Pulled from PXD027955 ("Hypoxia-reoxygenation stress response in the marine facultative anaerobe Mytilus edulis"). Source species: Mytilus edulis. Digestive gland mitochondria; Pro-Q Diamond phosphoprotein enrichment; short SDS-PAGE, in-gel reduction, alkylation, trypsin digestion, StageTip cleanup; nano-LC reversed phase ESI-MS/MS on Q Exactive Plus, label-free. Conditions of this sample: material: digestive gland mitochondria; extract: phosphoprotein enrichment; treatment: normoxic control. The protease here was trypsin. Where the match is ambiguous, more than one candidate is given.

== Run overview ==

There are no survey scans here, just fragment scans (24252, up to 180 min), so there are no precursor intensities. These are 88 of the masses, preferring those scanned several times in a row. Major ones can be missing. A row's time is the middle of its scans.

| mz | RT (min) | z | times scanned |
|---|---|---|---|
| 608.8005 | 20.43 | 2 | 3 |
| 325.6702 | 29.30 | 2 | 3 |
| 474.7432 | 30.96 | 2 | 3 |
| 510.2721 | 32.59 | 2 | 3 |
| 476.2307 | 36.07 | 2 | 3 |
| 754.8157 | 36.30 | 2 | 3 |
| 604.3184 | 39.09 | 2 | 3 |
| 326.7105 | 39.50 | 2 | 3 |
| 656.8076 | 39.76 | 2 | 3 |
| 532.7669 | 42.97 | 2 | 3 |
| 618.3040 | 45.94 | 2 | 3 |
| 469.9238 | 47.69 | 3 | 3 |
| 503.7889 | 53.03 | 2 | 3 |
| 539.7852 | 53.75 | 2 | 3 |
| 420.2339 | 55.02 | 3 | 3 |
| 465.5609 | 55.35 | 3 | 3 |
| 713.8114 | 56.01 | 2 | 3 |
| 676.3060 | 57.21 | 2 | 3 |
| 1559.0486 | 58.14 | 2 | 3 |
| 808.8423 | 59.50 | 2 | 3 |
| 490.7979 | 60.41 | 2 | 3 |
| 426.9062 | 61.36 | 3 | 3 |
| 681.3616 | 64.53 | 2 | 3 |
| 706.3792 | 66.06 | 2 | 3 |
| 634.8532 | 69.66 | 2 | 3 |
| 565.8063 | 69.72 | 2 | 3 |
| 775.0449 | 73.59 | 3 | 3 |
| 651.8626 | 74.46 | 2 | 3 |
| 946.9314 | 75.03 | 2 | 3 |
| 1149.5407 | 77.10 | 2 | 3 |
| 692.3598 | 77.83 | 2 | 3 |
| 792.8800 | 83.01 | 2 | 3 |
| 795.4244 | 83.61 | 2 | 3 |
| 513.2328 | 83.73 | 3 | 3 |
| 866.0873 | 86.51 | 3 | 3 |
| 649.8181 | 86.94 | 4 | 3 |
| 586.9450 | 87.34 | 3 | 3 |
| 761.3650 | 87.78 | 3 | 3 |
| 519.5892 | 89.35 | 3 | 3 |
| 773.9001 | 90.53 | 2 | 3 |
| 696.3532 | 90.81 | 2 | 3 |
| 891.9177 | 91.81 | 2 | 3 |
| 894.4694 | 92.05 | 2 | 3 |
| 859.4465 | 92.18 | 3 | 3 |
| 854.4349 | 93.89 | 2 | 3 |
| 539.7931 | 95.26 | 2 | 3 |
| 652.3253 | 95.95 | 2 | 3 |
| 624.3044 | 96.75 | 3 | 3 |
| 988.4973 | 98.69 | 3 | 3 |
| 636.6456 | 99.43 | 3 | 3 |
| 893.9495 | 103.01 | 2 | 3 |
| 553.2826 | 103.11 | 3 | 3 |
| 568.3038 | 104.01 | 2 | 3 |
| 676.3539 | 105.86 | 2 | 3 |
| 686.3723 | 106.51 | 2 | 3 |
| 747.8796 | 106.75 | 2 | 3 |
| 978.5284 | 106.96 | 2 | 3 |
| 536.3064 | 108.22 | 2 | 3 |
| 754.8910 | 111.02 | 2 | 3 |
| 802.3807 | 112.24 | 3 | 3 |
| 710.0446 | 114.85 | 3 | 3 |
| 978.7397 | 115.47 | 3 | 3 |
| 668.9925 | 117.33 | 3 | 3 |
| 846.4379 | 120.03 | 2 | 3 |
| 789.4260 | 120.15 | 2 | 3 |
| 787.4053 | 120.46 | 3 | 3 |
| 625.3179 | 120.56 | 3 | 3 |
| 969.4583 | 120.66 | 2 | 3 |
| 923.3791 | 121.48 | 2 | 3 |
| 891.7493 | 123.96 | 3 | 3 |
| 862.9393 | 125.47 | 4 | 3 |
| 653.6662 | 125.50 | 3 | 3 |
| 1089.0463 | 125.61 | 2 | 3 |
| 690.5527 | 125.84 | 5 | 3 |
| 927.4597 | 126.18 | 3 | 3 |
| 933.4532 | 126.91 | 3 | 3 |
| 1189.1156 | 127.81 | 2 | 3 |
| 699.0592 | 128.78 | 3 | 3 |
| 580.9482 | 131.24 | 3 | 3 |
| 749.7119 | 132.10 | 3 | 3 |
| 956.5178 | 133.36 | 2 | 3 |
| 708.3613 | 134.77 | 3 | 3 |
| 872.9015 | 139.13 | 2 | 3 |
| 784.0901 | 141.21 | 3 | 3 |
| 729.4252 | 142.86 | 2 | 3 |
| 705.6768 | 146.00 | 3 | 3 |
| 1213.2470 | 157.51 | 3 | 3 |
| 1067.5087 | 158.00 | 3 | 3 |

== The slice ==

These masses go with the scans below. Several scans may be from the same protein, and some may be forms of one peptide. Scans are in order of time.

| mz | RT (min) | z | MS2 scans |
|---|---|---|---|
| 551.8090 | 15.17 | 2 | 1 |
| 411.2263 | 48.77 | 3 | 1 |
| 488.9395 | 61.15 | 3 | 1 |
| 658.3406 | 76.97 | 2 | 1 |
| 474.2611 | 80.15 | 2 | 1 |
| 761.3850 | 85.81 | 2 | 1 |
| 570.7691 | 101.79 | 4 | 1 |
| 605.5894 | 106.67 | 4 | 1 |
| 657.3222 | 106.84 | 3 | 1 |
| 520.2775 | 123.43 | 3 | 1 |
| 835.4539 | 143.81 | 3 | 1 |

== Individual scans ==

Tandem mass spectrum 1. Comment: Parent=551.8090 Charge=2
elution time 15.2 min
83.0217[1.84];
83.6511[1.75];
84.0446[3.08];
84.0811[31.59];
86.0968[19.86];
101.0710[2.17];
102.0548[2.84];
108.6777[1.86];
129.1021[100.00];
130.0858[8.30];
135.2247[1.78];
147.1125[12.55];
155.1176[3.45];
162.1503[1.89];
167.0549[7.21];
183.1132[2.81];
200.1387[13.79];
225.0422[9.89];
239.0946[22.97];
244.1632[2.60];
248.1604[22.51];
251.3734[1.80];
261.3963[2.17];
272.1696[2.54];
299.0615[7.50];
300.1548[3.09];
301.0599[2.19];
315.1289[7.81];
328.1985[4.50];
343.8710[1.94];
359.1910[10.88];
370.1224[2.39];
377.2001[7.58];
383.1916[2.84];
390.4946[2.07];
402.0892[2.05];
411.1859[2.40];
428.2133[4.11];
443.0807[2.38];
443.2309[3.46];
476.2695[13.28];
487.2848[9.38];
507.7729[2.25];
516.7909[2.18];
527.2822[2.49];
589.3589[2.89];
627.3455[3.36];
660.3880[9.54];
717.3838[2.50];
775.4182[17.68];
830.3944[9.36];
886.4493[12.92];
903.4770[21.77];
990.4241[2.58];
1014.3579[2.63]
Candidate: AKQDAIVETK (prob. 99%)
Source protein: EH domain-binding protein 1-like protein 1,EH domain-binding protein 1 (MEDL_37971, A0A8S3T1M5)
Labelled peaks:
y1: 147.1125
y2: 248.1604
y3: 377.2001
y4: 476.2695
y5: 589.3589
y6: 660.3880
y7: 775.4182
y8: 903.4770
b2: 200.1387
b3: 328.1985
b4: 443.2309
b6: 627.3455
y1-H2O: 129.1021
y1-NH3: 130.0858
y3-H2O: 359.1910
y8-NH3: 886.4493
y9-NH3 2+: 507.7729
b2-NH3: 183.1132
internal-DAI: 300.1548
internal-QDA: 315.1289
internal-QDAI: 428.2133
imm E-H2O: 84.0446
imm K-NH3: 84.0811
imm L/I: 86.0968
imm Q: 101.0710
imm E: 102.0548

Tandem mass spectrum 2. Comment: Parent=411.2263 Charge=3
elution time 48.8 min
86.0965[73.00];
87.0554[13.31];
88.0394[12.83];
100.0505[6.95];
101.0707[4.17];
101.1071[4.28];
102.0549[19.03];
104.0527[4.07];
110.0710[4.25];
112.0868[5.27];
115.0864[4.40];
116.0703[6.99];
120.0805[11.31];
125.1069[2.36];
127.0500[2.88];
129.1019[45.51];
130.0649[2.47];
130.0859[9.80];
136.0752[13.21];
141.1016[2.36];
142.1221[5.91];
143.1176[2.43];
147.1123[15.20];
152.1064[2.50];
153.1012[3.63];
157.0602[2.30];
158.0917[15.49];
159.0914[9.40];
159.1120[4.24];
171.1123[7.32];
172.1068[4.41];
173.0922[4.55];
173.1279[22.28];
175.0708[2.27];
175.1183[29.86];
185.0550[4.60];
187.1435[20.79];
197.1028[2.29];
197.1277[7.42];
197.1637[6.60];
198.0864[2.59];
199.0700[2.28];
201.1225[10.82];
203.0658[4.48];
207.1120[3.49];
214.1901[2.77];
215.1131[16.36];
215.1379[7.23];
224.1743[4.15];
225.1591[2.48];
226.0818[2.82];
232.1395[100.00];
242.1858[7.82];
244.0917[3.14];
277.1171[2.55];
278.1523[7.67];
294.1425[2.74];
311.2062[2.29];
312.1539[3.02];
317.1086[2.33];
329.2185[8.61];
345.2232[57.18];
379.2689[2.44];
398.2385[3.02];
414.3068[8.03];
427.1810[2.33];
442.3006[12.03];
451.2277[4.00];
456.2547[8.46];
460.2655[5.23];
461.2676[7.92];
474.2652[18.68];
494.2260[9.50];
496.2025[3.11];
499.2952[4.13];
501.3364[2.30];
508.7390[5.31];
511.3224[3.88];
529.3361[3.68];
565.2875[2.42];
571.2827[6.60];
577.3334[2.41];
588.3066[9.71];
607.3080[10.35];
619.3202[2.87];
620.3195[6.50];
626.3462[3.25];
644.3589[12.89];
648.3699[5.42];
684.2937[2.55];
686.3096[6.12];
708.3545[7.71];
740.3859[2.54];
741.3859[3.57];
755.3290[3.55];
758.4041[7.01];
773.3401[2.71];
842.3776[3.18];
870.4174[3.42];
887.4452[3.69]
Candidate: KLSLSDNEIGR (prob. 99%)
Source protein: SCRIB (MEDL_7236, A0A8S3QBG6)
Labelled peaks:
y1: 175.1183
y2: 232.1395
y3: 345.2232
y4: 474.2652
y5: 588.3066
b2: 242.1858
b3: 329.2185
b4: 442.3006
b5: 529.3361
b6: 644.3589
b7: 758.4041
b8: 887.4452
y1-NH3: 158.0917
y2-NH3: 215.1131
y4-H2O: 456.2547
y5-NH3: 571.2827
y6-NH3: 686.3096
y7-NH3: 773.3401
b2-H2O: 224.1743
b2-NH3: 225.1591
b3-H2O: 311.2062
b5-H2O: 511.3224
b6-H2O: 626.3462
b7-H2O: 740.3859
b8-NH3: 870.4174
a1: 101.1071
a2: 214.1901
a4: 414.3068
a5: 501.3364
internal-IG-CO: 143.1176
internal-IG: 171.1123
internal-LS-CO: 173.1279
internal-SD-CO: 175.0708
internal-SD-H2O: 185.0550
internal-LS: 201.1225
internal-SD: 203.0658
internal-NE-H2O: 226.0818
internal-NE: 244.0917
internal-SDN: 317.1086
imm L/I: 86.0965
imm N: 87.0554
imm D: 88.0394
imm E: 102.0549
imm R-NH3: 112.0868

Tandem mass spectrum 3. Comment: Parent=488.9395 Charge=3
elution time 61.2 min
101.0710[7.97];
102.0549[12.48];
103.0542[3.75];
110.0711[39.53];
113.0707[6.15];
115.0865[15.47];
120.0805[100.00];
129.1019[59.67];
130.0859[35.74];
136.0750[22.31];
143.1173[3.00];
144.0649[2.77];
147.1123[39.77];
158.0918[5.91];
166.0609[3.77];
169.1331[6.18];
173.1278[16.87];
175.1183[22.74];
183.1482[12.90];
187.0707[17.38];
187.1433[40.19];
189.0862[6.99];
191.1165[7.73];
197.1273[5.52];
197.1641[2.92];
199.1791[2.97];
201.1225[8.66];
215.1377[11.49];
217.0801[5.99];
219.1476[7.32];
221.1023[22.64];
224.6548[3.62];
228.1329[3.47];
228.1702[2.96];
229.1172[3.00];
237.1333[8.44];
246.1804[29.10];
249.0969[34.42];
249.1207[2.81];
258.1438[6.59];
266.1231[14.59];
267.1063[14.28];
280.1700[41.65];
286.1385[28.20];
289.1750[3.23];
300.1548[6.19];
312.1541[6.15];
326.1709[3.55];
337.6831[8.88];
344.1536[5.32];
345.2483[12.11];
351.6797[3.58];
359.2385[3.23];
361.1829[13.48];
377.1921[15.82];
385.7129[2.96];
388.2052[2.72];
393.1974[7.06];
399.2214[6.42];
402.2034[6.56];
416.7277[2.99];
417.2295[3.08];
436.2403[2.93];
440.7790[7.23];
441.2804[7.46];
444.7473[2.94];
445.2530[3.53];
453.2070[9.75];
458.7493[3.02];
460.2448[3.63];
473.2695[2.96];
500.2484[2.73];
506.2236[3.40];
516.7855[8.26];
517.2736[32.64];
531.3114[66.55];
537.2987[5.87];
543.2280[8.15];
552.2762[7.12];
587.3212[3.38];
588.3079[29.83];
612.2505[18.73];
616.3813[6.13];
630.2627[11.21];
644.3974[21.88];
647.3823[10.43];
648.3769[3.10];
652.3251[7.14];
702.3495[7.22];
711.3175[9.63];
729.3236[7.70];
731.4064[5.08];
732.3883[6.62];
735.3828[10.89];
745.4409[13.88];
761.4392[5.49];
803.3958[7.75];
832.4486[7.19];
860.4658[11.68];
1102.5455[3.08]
Candidate: EHKPIDTLGEVVK (prob. 99%)
Source protein: E1.1.1.40 (MEDL_27420, A0A8S3RWZ8)
Labelled peaks:
y1: 147.1123
y2: 246.1804
y3: 345.2483
y3 2+: 173.1278
y5: 531.3114
y6: 644.3974
y7: 745.4409
y8: 860.4658
b2: 267.1063
y1-H2O: 129.1019
y1-NH3: 130.0859
y2-H2O: 228.1702
b2-H2O: 249.0969
b3-H2O: 377.1921
b5-NH3: 588.3079
b6-H2O: 702.3495
b6-H2O 2+: 351.6797
b7-H2O: 803.3958
b7-H2O 2+: 402.2034
b8-H2O 2+: 458.7493
b10-H2O: 1102.5455
a1: 102.0549
internal-GEV: 286.1385
internal-LGE: 300.1548
internal-PID: 326.1709
internal-LGEV: 399.2214
imm H: 110.0711

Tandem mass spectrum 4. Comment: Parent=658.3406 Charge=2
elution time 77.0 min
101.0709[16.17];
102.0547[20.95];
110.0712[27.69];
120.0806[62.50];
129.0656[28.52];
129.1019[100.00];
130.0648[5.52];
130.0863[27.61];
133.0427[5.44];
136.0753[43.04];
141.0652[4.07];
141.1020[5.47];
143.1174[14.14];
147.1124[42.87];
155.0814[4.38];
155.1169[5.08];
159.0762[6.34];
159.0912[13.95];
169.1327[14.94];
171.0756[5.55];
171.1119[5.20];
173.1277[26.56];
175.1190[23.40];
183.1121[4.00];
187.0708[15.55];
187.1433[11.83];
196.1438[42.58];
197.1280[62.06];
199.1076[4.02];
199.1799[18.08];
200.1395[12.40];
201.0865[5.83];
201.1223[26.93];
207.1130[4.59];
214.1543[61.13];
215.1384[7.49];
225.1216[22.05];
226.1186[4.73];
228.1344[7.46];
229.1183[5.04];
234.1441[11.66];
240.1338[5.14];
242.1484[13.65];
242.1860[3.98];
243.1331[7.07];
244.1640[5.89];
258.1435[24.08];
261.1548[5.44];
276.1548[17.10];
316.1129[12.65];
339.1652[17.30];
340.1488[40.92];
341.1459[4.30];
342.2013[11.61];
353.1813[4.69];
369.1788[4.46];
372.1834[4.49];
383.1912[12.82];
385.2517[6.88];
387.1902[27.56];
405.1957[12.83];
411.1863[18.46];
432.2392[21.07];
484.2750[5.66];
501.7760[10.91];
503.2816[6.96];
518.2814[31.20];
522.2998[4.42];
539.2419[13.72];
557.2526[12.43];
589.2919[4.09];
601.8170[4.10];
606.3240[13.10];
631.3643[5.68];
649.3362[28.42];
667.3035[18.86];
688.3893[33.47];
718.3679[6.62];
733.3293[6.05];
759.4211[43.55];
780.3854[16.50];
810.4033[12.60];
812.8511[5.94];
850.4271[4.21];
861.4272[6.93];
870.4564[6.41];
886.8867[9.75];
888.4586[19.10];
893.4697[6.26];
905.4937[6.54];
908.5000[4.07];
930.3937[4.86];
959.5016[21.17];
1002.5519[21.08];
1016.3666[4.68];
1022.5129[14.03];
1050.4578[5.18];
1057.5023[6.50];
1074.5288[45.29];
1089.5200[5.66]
Candidate: QIDAEAGLLEEK (prob. 99%)
Source protein: EH domain-binding protein 1-like protein 1,EH domain-binding protein 1 (MEDL_37971, A0A8S3T1M5)
Labelled peaks:
y1: 147.1124
y2: 276.1548
y3: 405.1957
y4: 518.2814
y5: 631.3643
y6: 688.3893
y7: 759.4211
y8: 888.4586
y9: 959.5016
y10: 1074.5288
b2: 242.1484
b5: 557.2526
y1-H2O: 129.1019
y1-NH3: 130.0863
y2-H2O: 258.1435
y3-H2O: 387.1902
y8-H2O: 870.4564
y10-NH3: 1057.5023
b2-NH3: 225.1216
b3-H2O: 339.1652
b3-NH3: 340.1488
b4-NH3: 411.1863
b5-H2O: 539.2419
b7-H2O: 667.3035
b8-H2O: 780.3854
b9-H2O: 893.4697
b10-H2O: 1022.5129
a1: 101.0709
a2: 214.1543
precursor-H2O 2+: 649.3362
internal-AG: 129.0656
internal-GL-CO: 143.1174
internal-DA-CO: 159.0762
internal-GL: 171.1119
internal-DA: 187.0708
internal-AE: 201.0865
internal-ID-CO: 201.1223
internal-LE-CO: 215.1384
internal-ID: 229.1183
internal-LE: 243.1331
internal-DAE: 316.1129
imm E: 102.0547

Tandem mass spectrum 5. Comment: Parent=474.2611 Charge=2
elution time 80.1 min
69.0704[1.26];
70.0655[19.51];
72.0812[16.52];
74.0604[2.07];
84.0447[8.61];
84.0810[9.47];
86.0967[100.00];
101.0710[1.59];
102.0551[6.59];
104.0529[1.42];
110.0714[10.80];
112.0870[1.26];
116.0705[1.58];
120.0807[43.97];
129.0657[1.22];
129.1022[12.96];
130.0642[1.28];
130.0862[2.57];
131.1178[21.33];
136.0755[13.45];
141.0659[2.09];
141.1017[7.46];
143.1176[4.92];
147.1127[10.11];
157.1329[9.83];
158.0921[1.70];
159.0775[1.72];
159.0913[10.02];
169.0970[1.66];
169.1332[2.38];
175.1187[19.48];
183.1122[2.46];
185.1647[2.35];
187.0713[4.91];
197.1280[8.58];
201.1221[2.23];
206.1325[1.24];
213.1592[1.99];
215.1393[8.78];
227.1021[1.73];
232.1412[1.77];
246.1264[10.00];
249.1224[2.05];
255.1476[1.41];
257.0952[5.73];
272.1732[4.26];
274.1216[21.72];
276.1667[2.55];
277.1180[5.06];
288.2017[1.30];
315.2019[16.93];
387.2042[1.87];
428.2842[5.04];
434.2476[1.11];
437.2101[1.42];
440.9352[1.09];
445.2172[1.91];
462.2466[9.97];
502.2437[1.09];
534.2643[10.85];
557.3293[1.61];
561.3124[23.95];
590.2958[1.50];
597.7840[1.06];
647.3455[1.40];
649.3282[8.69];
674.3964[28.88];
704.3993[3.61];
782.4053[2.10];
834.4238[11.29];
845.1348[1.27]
Candidate: LC(+57.02)IVWTR (prob. 99%)
Source protein: EH domain-binding protein 1-like protein 1,EH domain-binding protein 1 (MEDL_37971, A0A8S3T1M5)
Labelled peaks:
y1: 175.1187
y2: 276.1667
y3: 462.2466
y4: 561.3124
y5: 674.3964
y6: 834.4238
b2: 274.1216
b3: 387.2042
y1-NH3: 158.0921
y3-NH3: 445.2172
a2: 246.1264
internal-IV-CO: 185.1647
internal-IV: 213.1592
imm V: 72.0812
imm T: 74.0604
imm L/I: 86.0967
imm R-NH3: 112.0870
imm W: 159.0913

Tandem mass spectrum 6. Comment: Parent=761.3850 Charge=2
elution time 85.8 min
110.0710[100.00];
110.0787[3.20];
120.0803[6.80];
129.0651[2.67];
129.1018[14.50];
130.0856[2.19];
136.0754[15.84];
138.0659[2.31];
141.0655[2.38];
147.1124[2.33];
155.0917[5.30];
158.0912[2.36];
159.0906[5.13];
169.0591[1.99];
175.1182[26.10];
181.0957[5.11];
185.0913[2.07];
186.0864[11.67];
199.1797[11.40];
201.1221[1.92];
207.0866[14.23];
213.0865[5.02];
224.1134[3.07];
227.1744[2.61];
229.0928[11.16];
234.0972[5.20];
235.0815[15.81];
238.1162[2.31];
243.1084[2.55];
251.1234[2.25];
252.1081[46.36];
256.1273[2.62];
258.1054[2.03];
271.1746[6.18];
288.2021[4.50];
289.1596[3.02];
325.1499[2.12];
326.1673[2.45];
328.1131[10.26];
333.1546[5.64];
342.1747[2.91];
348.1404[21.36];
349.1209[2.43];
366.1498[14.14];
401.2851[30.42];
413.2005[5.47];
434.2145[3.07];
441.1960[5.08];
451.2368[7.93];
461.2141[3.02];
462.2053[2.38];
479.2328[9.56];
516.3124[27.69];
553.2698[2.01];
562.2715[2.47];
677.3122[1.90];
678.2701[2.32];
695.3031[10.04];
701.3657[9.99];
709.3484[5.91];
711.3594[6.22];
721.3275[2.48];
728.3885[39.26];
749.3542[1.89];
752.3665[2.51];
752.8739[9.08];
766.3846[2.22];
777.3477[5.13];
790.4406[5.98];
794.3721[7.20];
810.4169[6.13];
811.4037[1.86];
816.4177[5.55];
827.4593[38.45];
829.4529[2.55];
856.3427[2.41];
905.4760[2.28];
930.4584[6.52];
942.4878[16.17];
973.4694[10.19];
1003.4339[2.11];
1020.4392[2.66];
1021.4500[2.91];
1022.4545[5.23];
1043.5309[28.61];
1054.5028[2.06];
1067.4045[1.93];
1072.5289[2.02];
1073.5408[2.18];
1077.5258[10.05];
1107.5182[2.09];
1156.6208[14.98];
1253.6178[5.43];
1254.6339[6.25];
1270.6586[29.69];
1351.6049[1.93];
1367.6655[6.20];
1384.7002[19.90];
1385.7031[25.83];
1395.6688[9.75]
Candidate: HNNLTDVPDDILR (prob. 99%)
Source protein: SCRIB (MEDL_7236, A0A8S3QBG6)
Labelled peaks:
y1: 175.1182
y2: 288.2021
y3: 401.2851
y4: 516.3124
y6: 728.3885
y7: 827.4593
y8: 942.4878
y9: 1043.5309
y10: 1156.6208
y11: 1270.6586
y12: 1384.7002
b2: 252.1081
b3: 366.1498
b4: 479.2328
b6: 695.3031
b7: 794.3721
y1-NH3: 158.0912
y2-NH3: 271.1746
y6-NH3: 711.3594
y12-NH3: 1367.6655
b2-H2O: 234.0972
b2-NH3: 235.0815
b3-H2O: 348.1404
b3-NH3: 349.1209
b4-NH3: 462.2053
b5-H2O: 562.2715
b7-NH3: 777.3477
a2: 224.1134
a4: 451.2368
a7: 766.3846
precursor-NH3 2+: 752.8739
internal-PD-CO: 185.0913
internal-IL-CO: 199.1797
internal-PD: 213.0865
internal-IL: 227.1744
internal-NN: 229.0928
internal-PDD: 328.1131
internal-NNL: 342.1747
internal-TDVP: 413.2005
internal-PDDI: 441.1960
imm H: 110.0710
y12 iso1: 1385.7031

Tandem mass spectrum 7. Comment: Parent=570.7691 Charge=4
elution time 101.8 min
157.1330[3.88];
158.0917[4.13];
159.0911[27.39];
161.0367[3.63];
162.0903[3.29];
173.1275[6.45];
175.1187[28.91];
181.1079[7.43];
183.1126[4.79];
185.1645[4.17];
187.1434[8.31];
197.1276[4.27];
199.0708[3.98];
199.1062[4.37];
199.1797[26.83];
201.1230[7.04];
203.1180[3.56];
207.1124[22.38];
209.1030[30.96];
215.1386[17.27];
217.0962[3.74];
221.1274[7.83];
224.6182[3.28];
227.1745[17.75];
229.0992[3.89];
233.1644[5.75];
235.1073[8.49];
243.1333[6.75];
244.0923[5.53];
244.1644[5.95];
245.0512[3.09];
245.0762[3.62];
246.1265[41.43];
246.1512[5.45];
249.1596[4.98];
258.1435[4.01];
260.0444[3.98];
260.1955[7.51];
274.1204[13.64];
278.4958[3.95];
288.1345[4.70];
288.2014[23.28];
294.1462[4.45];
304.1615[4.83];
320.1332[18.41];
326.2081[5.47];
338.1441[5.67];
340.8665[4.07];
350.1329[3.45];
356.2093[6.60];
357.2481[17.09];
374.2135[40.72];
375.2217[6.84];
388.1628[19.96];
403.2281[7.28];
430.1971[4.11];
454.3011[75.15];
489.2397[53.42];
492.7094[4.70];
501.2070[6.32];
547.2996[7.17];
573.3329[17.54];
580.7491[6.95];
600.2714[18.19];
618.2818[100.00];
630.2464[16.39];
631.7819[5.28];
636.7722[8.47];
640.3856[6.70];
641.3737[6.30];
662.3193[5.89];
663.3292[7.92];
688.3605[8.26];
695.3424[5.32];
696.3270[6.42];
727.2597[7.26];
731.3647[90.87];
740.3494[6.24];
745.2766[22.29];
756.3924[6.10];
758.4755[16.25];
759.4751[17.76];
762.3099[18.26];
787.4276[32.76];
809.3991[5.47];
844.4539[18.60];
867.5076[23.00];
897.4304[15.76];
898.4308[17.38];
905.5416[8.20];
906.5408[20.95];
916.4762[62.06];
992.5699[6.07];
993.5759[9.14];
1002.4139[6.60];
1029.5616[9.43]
Candidate: HAEYEDKEWTFLLEDQAR (prob. 99%)
Source protein: EH domain-binding protein 1-like protein 1,EH domain-binding protein 1 (MEDL_37971, A0A8S3T1M5)
Labelled peaks:
y1: 175.1187
y3: 374.2135
y4: 489.2397
y5: 618.2818
y6: 731.3647
y7: 844.4539
b2: 209.1030
b3: 338.1441
b4: 501.2070
b5: 630.2464
b6: 745.2766
b8: 1002.4139
y1-NH3: 158.0917
y5-H2O: 600.2714
y11-H2O 2+: 695.3424
b3-H2O: 320.1332
b6-H2O: 727.2597
b8-H2O 2+: 492.7094
a2: 181.1079
imm W: 159.0911

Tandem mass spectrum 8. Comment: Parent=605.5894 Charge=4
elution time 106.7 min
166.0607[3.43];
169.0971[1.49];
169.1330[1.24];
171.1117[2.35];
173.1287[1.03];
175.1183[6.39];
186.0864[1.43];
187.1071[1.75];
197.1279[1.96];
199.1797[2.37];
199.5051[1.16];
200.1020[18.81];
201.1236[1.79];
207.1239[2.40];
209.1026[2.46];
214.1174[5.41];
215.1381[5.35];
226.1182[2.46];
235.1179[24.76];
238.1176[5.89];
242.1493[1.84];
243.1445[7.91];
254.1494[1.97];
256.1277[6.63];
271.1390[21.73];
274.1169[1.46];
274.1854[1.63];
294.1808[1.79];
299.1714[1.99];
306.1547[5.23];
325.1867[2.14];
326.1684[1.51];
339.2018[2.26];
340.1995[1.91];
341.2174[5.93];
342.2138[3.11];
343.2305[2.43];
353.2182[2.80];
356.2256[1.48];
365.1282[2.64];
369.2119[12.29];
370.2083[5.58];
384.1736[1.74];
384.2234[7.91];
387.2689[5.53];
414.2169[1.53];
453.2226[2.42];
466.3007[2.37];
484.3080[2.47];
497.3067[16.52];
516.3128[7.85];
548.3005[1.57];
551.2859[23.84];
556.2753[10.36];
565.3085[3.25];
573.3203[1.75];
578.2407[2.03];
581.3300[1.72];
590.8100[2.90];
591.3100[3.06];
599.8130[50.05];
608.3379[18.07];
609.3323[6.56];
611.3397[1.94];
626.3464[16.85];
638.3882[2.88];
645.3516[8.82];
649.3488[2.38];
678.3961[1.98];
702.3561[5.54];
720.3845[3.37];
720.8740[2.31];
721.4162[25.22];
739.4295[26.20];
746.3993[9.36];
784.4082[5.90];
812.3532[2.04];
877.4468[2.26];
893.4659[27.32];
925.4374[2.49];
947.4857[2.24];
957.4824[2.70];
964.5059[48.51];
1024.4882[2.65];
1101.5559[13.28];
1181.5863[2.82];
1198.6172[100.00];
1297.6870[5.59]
Candidate: EIKPSAIIGAAAVPHAFTEEIVR (prob. 99%)
Source protein: E1.1.1.40 (MEDL_27420, A0A8S3RWZ8)
Labelled peaks:
y1: 175.1183
y2: 274.1854
y3: 387.2689
y4: 516.3128
y5: 645.3516
y6: 746.3993
y7: 893.4659
y8: 964.5059
y9: 1101.5559
y9 2+: 551.2859
y10: 1198.6172
y10 2+: 599.8130
y11: 1297.6870
y11 2+: 649.3488
y13 2+: 720.3845
y15 2+: 784.4082
b6: 626.3464
b7: 739.4295
y8-NH3: 947.4857
y10-NH3: 1181.5863
y10-H2O 2+: 590.8100
b3-H2O: 353.2182
b6-H2O: 608.3379
b7-H2O: 721.4162
a2: 215.1381
a3: 343.2305
internal-VP-CO: 169.1330
internal-IG: 171.1117
internal-VP: 197.1279
internal-GAA: 200.1020
internal-PH-CO: 207.1239
internal-HA: 209.1026
internal-AAA: 214.1174
internal-PH: 235.1179
internal-PSA-H2O: 238.1176
internal-IGA: 242.1493
internal-PSA: 256.1277
internal-GAAA: 271.1390
internal-PHA: 306.1547
internal-AAVP: 339.2018
internal-PSAI: 369.2119
internal-KPSA: 384.2234
internal-PHAF: 453.2226
y10-H2O 2+ iso1: 591.3100

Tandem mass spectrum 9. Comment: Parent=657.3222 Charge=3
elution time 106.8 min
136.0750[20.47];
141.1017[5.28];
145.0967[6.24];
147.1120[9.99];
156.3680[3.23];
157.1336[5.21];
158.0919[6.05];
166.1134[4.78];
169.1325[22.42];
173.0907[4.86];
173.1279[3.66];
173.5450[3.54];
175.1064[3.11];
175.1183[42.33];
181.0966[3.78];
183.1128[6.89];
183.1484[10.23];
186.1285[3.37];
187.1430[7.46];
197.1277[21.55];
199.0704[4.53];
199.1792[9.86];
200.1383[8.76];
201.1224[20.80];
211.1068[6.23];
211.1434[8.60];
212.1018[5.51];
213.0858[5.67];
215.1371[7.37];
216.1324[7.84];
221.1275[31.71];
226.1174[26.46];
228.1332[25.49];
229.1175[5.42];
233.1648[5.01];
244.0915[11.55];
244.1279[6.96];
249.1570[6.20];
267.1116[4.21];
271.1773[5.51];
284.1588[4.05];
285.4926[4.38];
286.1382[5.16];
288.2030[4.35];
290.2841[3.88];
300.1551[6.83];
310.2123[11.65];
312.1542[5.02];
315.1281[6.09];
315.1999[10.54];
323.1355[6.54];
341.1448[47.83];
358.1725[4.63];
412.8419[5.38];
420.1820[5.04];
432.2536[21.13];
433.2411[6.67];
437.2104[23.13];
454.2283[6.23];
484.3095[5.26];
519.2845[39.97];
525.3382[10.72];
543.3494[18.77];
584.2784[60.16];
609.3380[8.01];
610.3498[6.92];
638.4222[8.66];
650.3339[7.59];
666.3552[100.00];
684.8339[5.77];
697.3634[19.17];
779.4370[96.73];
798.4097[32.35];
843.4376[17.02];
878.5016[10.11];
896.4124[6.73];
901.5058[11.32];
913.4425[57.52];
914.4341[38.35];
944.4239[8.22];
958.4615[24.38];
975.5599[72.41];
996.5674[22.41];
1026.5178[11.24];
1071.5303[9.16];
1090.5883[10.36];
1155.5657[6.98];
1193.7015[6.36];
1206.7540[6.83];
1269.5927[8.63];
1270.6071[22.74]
Candidate: VQTEDKNEIDTLFFDR (prob. 99%)
Source protein: Protein ABHD16A,Protein ABHD16B (MEDL_22291, A0A8S3RP73)
Labelled peaks:
y1: 175.1183
y3: 437.2104
y4: 584.2784
y5: 697.3634
y6: 798.4097
y7: 913.4425
y8: 1026.5178
y9: 1155.5657
y10: 1269.5927
b2: 228.1332
b8: 944.4239
y1-NH3: 158.0919
y3-NH3: 420.1820
y7-NH3: 896.4124
b2-NH3: 211.1068
b3-NH3: 312.1542
b12-H2O 2+: 684.8339
a2: 200.1383
internal-DKN: 358.1725

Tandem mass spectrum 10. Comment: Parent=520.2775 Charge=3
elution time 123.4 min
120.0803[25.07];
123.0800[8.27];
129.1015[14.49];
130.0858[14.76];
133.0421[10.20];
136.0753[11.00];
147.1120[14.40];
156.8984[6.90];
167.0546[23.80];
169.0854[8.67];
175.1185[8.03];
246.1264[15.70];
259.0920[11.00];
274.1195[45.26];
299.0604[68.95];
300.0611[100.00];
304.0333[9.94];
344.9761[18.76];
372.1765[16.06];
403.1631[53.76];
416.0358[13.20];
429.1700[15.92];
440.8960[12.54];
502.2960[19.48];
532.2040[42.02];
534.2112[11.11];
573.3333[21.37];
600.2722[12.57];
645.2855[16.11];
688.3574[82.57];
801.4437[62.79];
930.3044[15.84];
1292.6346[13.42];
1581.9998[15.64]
Candidate: C(+57.02)LEELLLDANQLK (prob. 99%)
Source protein: SCRIB (MEDL_7236, A0A8S3QBG6)
Labelled peaks:
y1: 147.1120
y4: 502.2960
y5: 573.3333
y6: 688.3574
y7: 801.4437
b2: 274.1195
b3: 403.1631
b4: 532.2040
b5: 645.2855
y1-H2O: 129.1015
y1-NH3: 130.0858
a1: 133.0421
a2: 246.1264
internal-EE: 259.0920
internal-LEE: 372.1765
internal-DANQ: 429.1700

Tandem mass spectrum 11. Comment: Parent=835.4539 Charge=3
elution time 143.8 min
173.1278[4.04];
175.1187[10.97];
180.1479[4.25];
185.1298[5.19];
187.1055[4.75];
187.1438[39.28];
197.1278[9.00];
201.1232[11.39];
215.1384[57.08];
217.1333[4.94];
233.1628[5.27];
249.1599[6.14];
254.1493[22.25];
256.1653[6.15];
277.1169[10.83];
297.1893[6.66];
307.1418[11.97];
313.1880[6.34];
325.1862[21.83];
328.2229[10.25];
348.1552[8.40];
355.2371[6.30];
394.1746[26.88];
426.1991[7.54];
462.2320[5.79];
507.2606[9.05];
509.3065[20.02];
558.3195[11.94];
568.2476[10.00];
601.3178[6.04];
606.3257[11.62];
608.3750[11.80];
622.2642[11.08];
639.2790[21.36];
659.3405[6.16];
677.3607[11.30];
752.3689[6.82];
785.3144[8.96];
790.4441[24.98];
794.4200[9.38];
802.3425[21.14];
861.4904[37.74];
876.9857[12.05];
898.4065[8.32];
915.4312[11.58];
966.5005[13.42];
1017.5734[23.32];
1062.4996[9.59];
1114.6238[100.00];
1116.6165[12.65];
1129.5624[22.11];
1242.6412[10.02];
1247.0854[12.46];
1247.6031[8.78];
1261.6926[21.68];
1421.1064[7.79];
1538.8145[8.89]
Candidate: TLIPGQGNNAYIFPGVALAVISC(+57.02)K at M+1 (prob. 99%)
Source protein: E1.1.1.40 (MEDL_27420, A0A8S3RWZ8)
Labelled peaks:
y2: 307.1418
y3: 394.1746
y4: 507.2606
y5: 606.3257
y6: 677.3607
y7: 790.4441
y8: 861.4904
y10: 1017.5734
y11: 1114.6238
y12: 1261.6926
b2: 215.1384
b3: 328.2229
b10: 966.5005
b11: 1129.5624
b12: 1242.6412
b2-H2O: 197.1278
a2: 187.1438
internal-IS-CO: 173.1278
internal-AL: 185.1298
internal-IS: 201.1232
internal-PGV: 254.1493
internal-ALA: 256.1653
internal-PGVA: 325.1862
internal-NAYI: 462.2320
internal-PGVALA: 509.3065
internal-PGQGNN: 568.2476

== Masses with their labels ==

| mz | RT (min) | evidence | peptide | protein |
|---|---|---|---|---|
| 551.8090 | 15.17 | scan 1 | AKQDAIVETK | EH domain-binding protein 1-like protein 1,EH domain-binding protein 1 (A0A8S3T1M5) |
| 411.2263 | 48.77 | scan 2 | KLSLSDNEIGR | SCRIB (A0A8S3QBG6) |
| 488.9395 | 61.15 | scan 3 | EHKPIDTLGEVVK | E1.1.1.40 (A0A8S3RWZ8) |
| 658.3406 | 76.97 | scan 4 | QIDAEAGLLEEK | EH domain-binding protein 1-like protein 1,EH domain-binding protein 1 (A0A8S3T1M5) |
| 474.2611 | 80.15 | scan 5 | LC(+57.02)IVWTR | EH domain-binding protein 1-like protein 1,EH domain-binding protein 1 (A0A8S3T1M5) |
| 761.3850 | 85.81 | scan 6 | HNNLTDVPDDILR | SCRIB (A0A8S3QBG6) |
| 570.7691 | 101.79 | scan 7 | HAEYEDKEWTFLLEDQAR | EH domain-binding protein 1-like protein 1,EH domain-binding protein 1 (A0A8S3T1M5) |
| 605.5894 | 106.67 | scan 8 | EIKPSAIIGAAAVPHAFTEEIVR | E1.1.1.40 (A0A8S3RWZ8) |
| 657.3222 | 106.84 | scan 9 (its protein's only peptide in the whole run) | VQTEDKNEIDTLFFDR | Protein ABHD16A,Protein ABHD16B (A0A8S3RP73) (rests on one peptide) |
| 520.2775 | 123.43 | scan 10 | C(+57.02)LEELLLDANQLK | SCRIB (A0A8S3QBG6) |
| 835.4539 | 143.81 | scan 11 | TLIPGQGNNAYIFPGVALAVISC(+57.02)K at M+1 | E1.1.1.40 (A0A8S3RWZ8) |

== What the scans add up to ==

- Scans 1, 4, 5 and 7: 4 peptides of EH domain-binding protein 1-like protein 1,EH domain-binding protein 1 (MEDL_37971, A0A8S3T1M5). These scans cover residues 39-45, 89-106, 790-799 and 979-990 of its 1112 residues.
- Scans 2, 6 and 10: 3 peptides of SCRIB (MEDL_7236, A0A8S3QBG6). These scans cover residues 22-34, 38-50 and 64-74 of its 230 residues.
- Scans 3, 8 and 11: 3 peptides of E1.1.1.40 (MEDL_27420, A0A8S3RWZ8). These scans cover residues 110-145 and 198-221 of its 319 residues.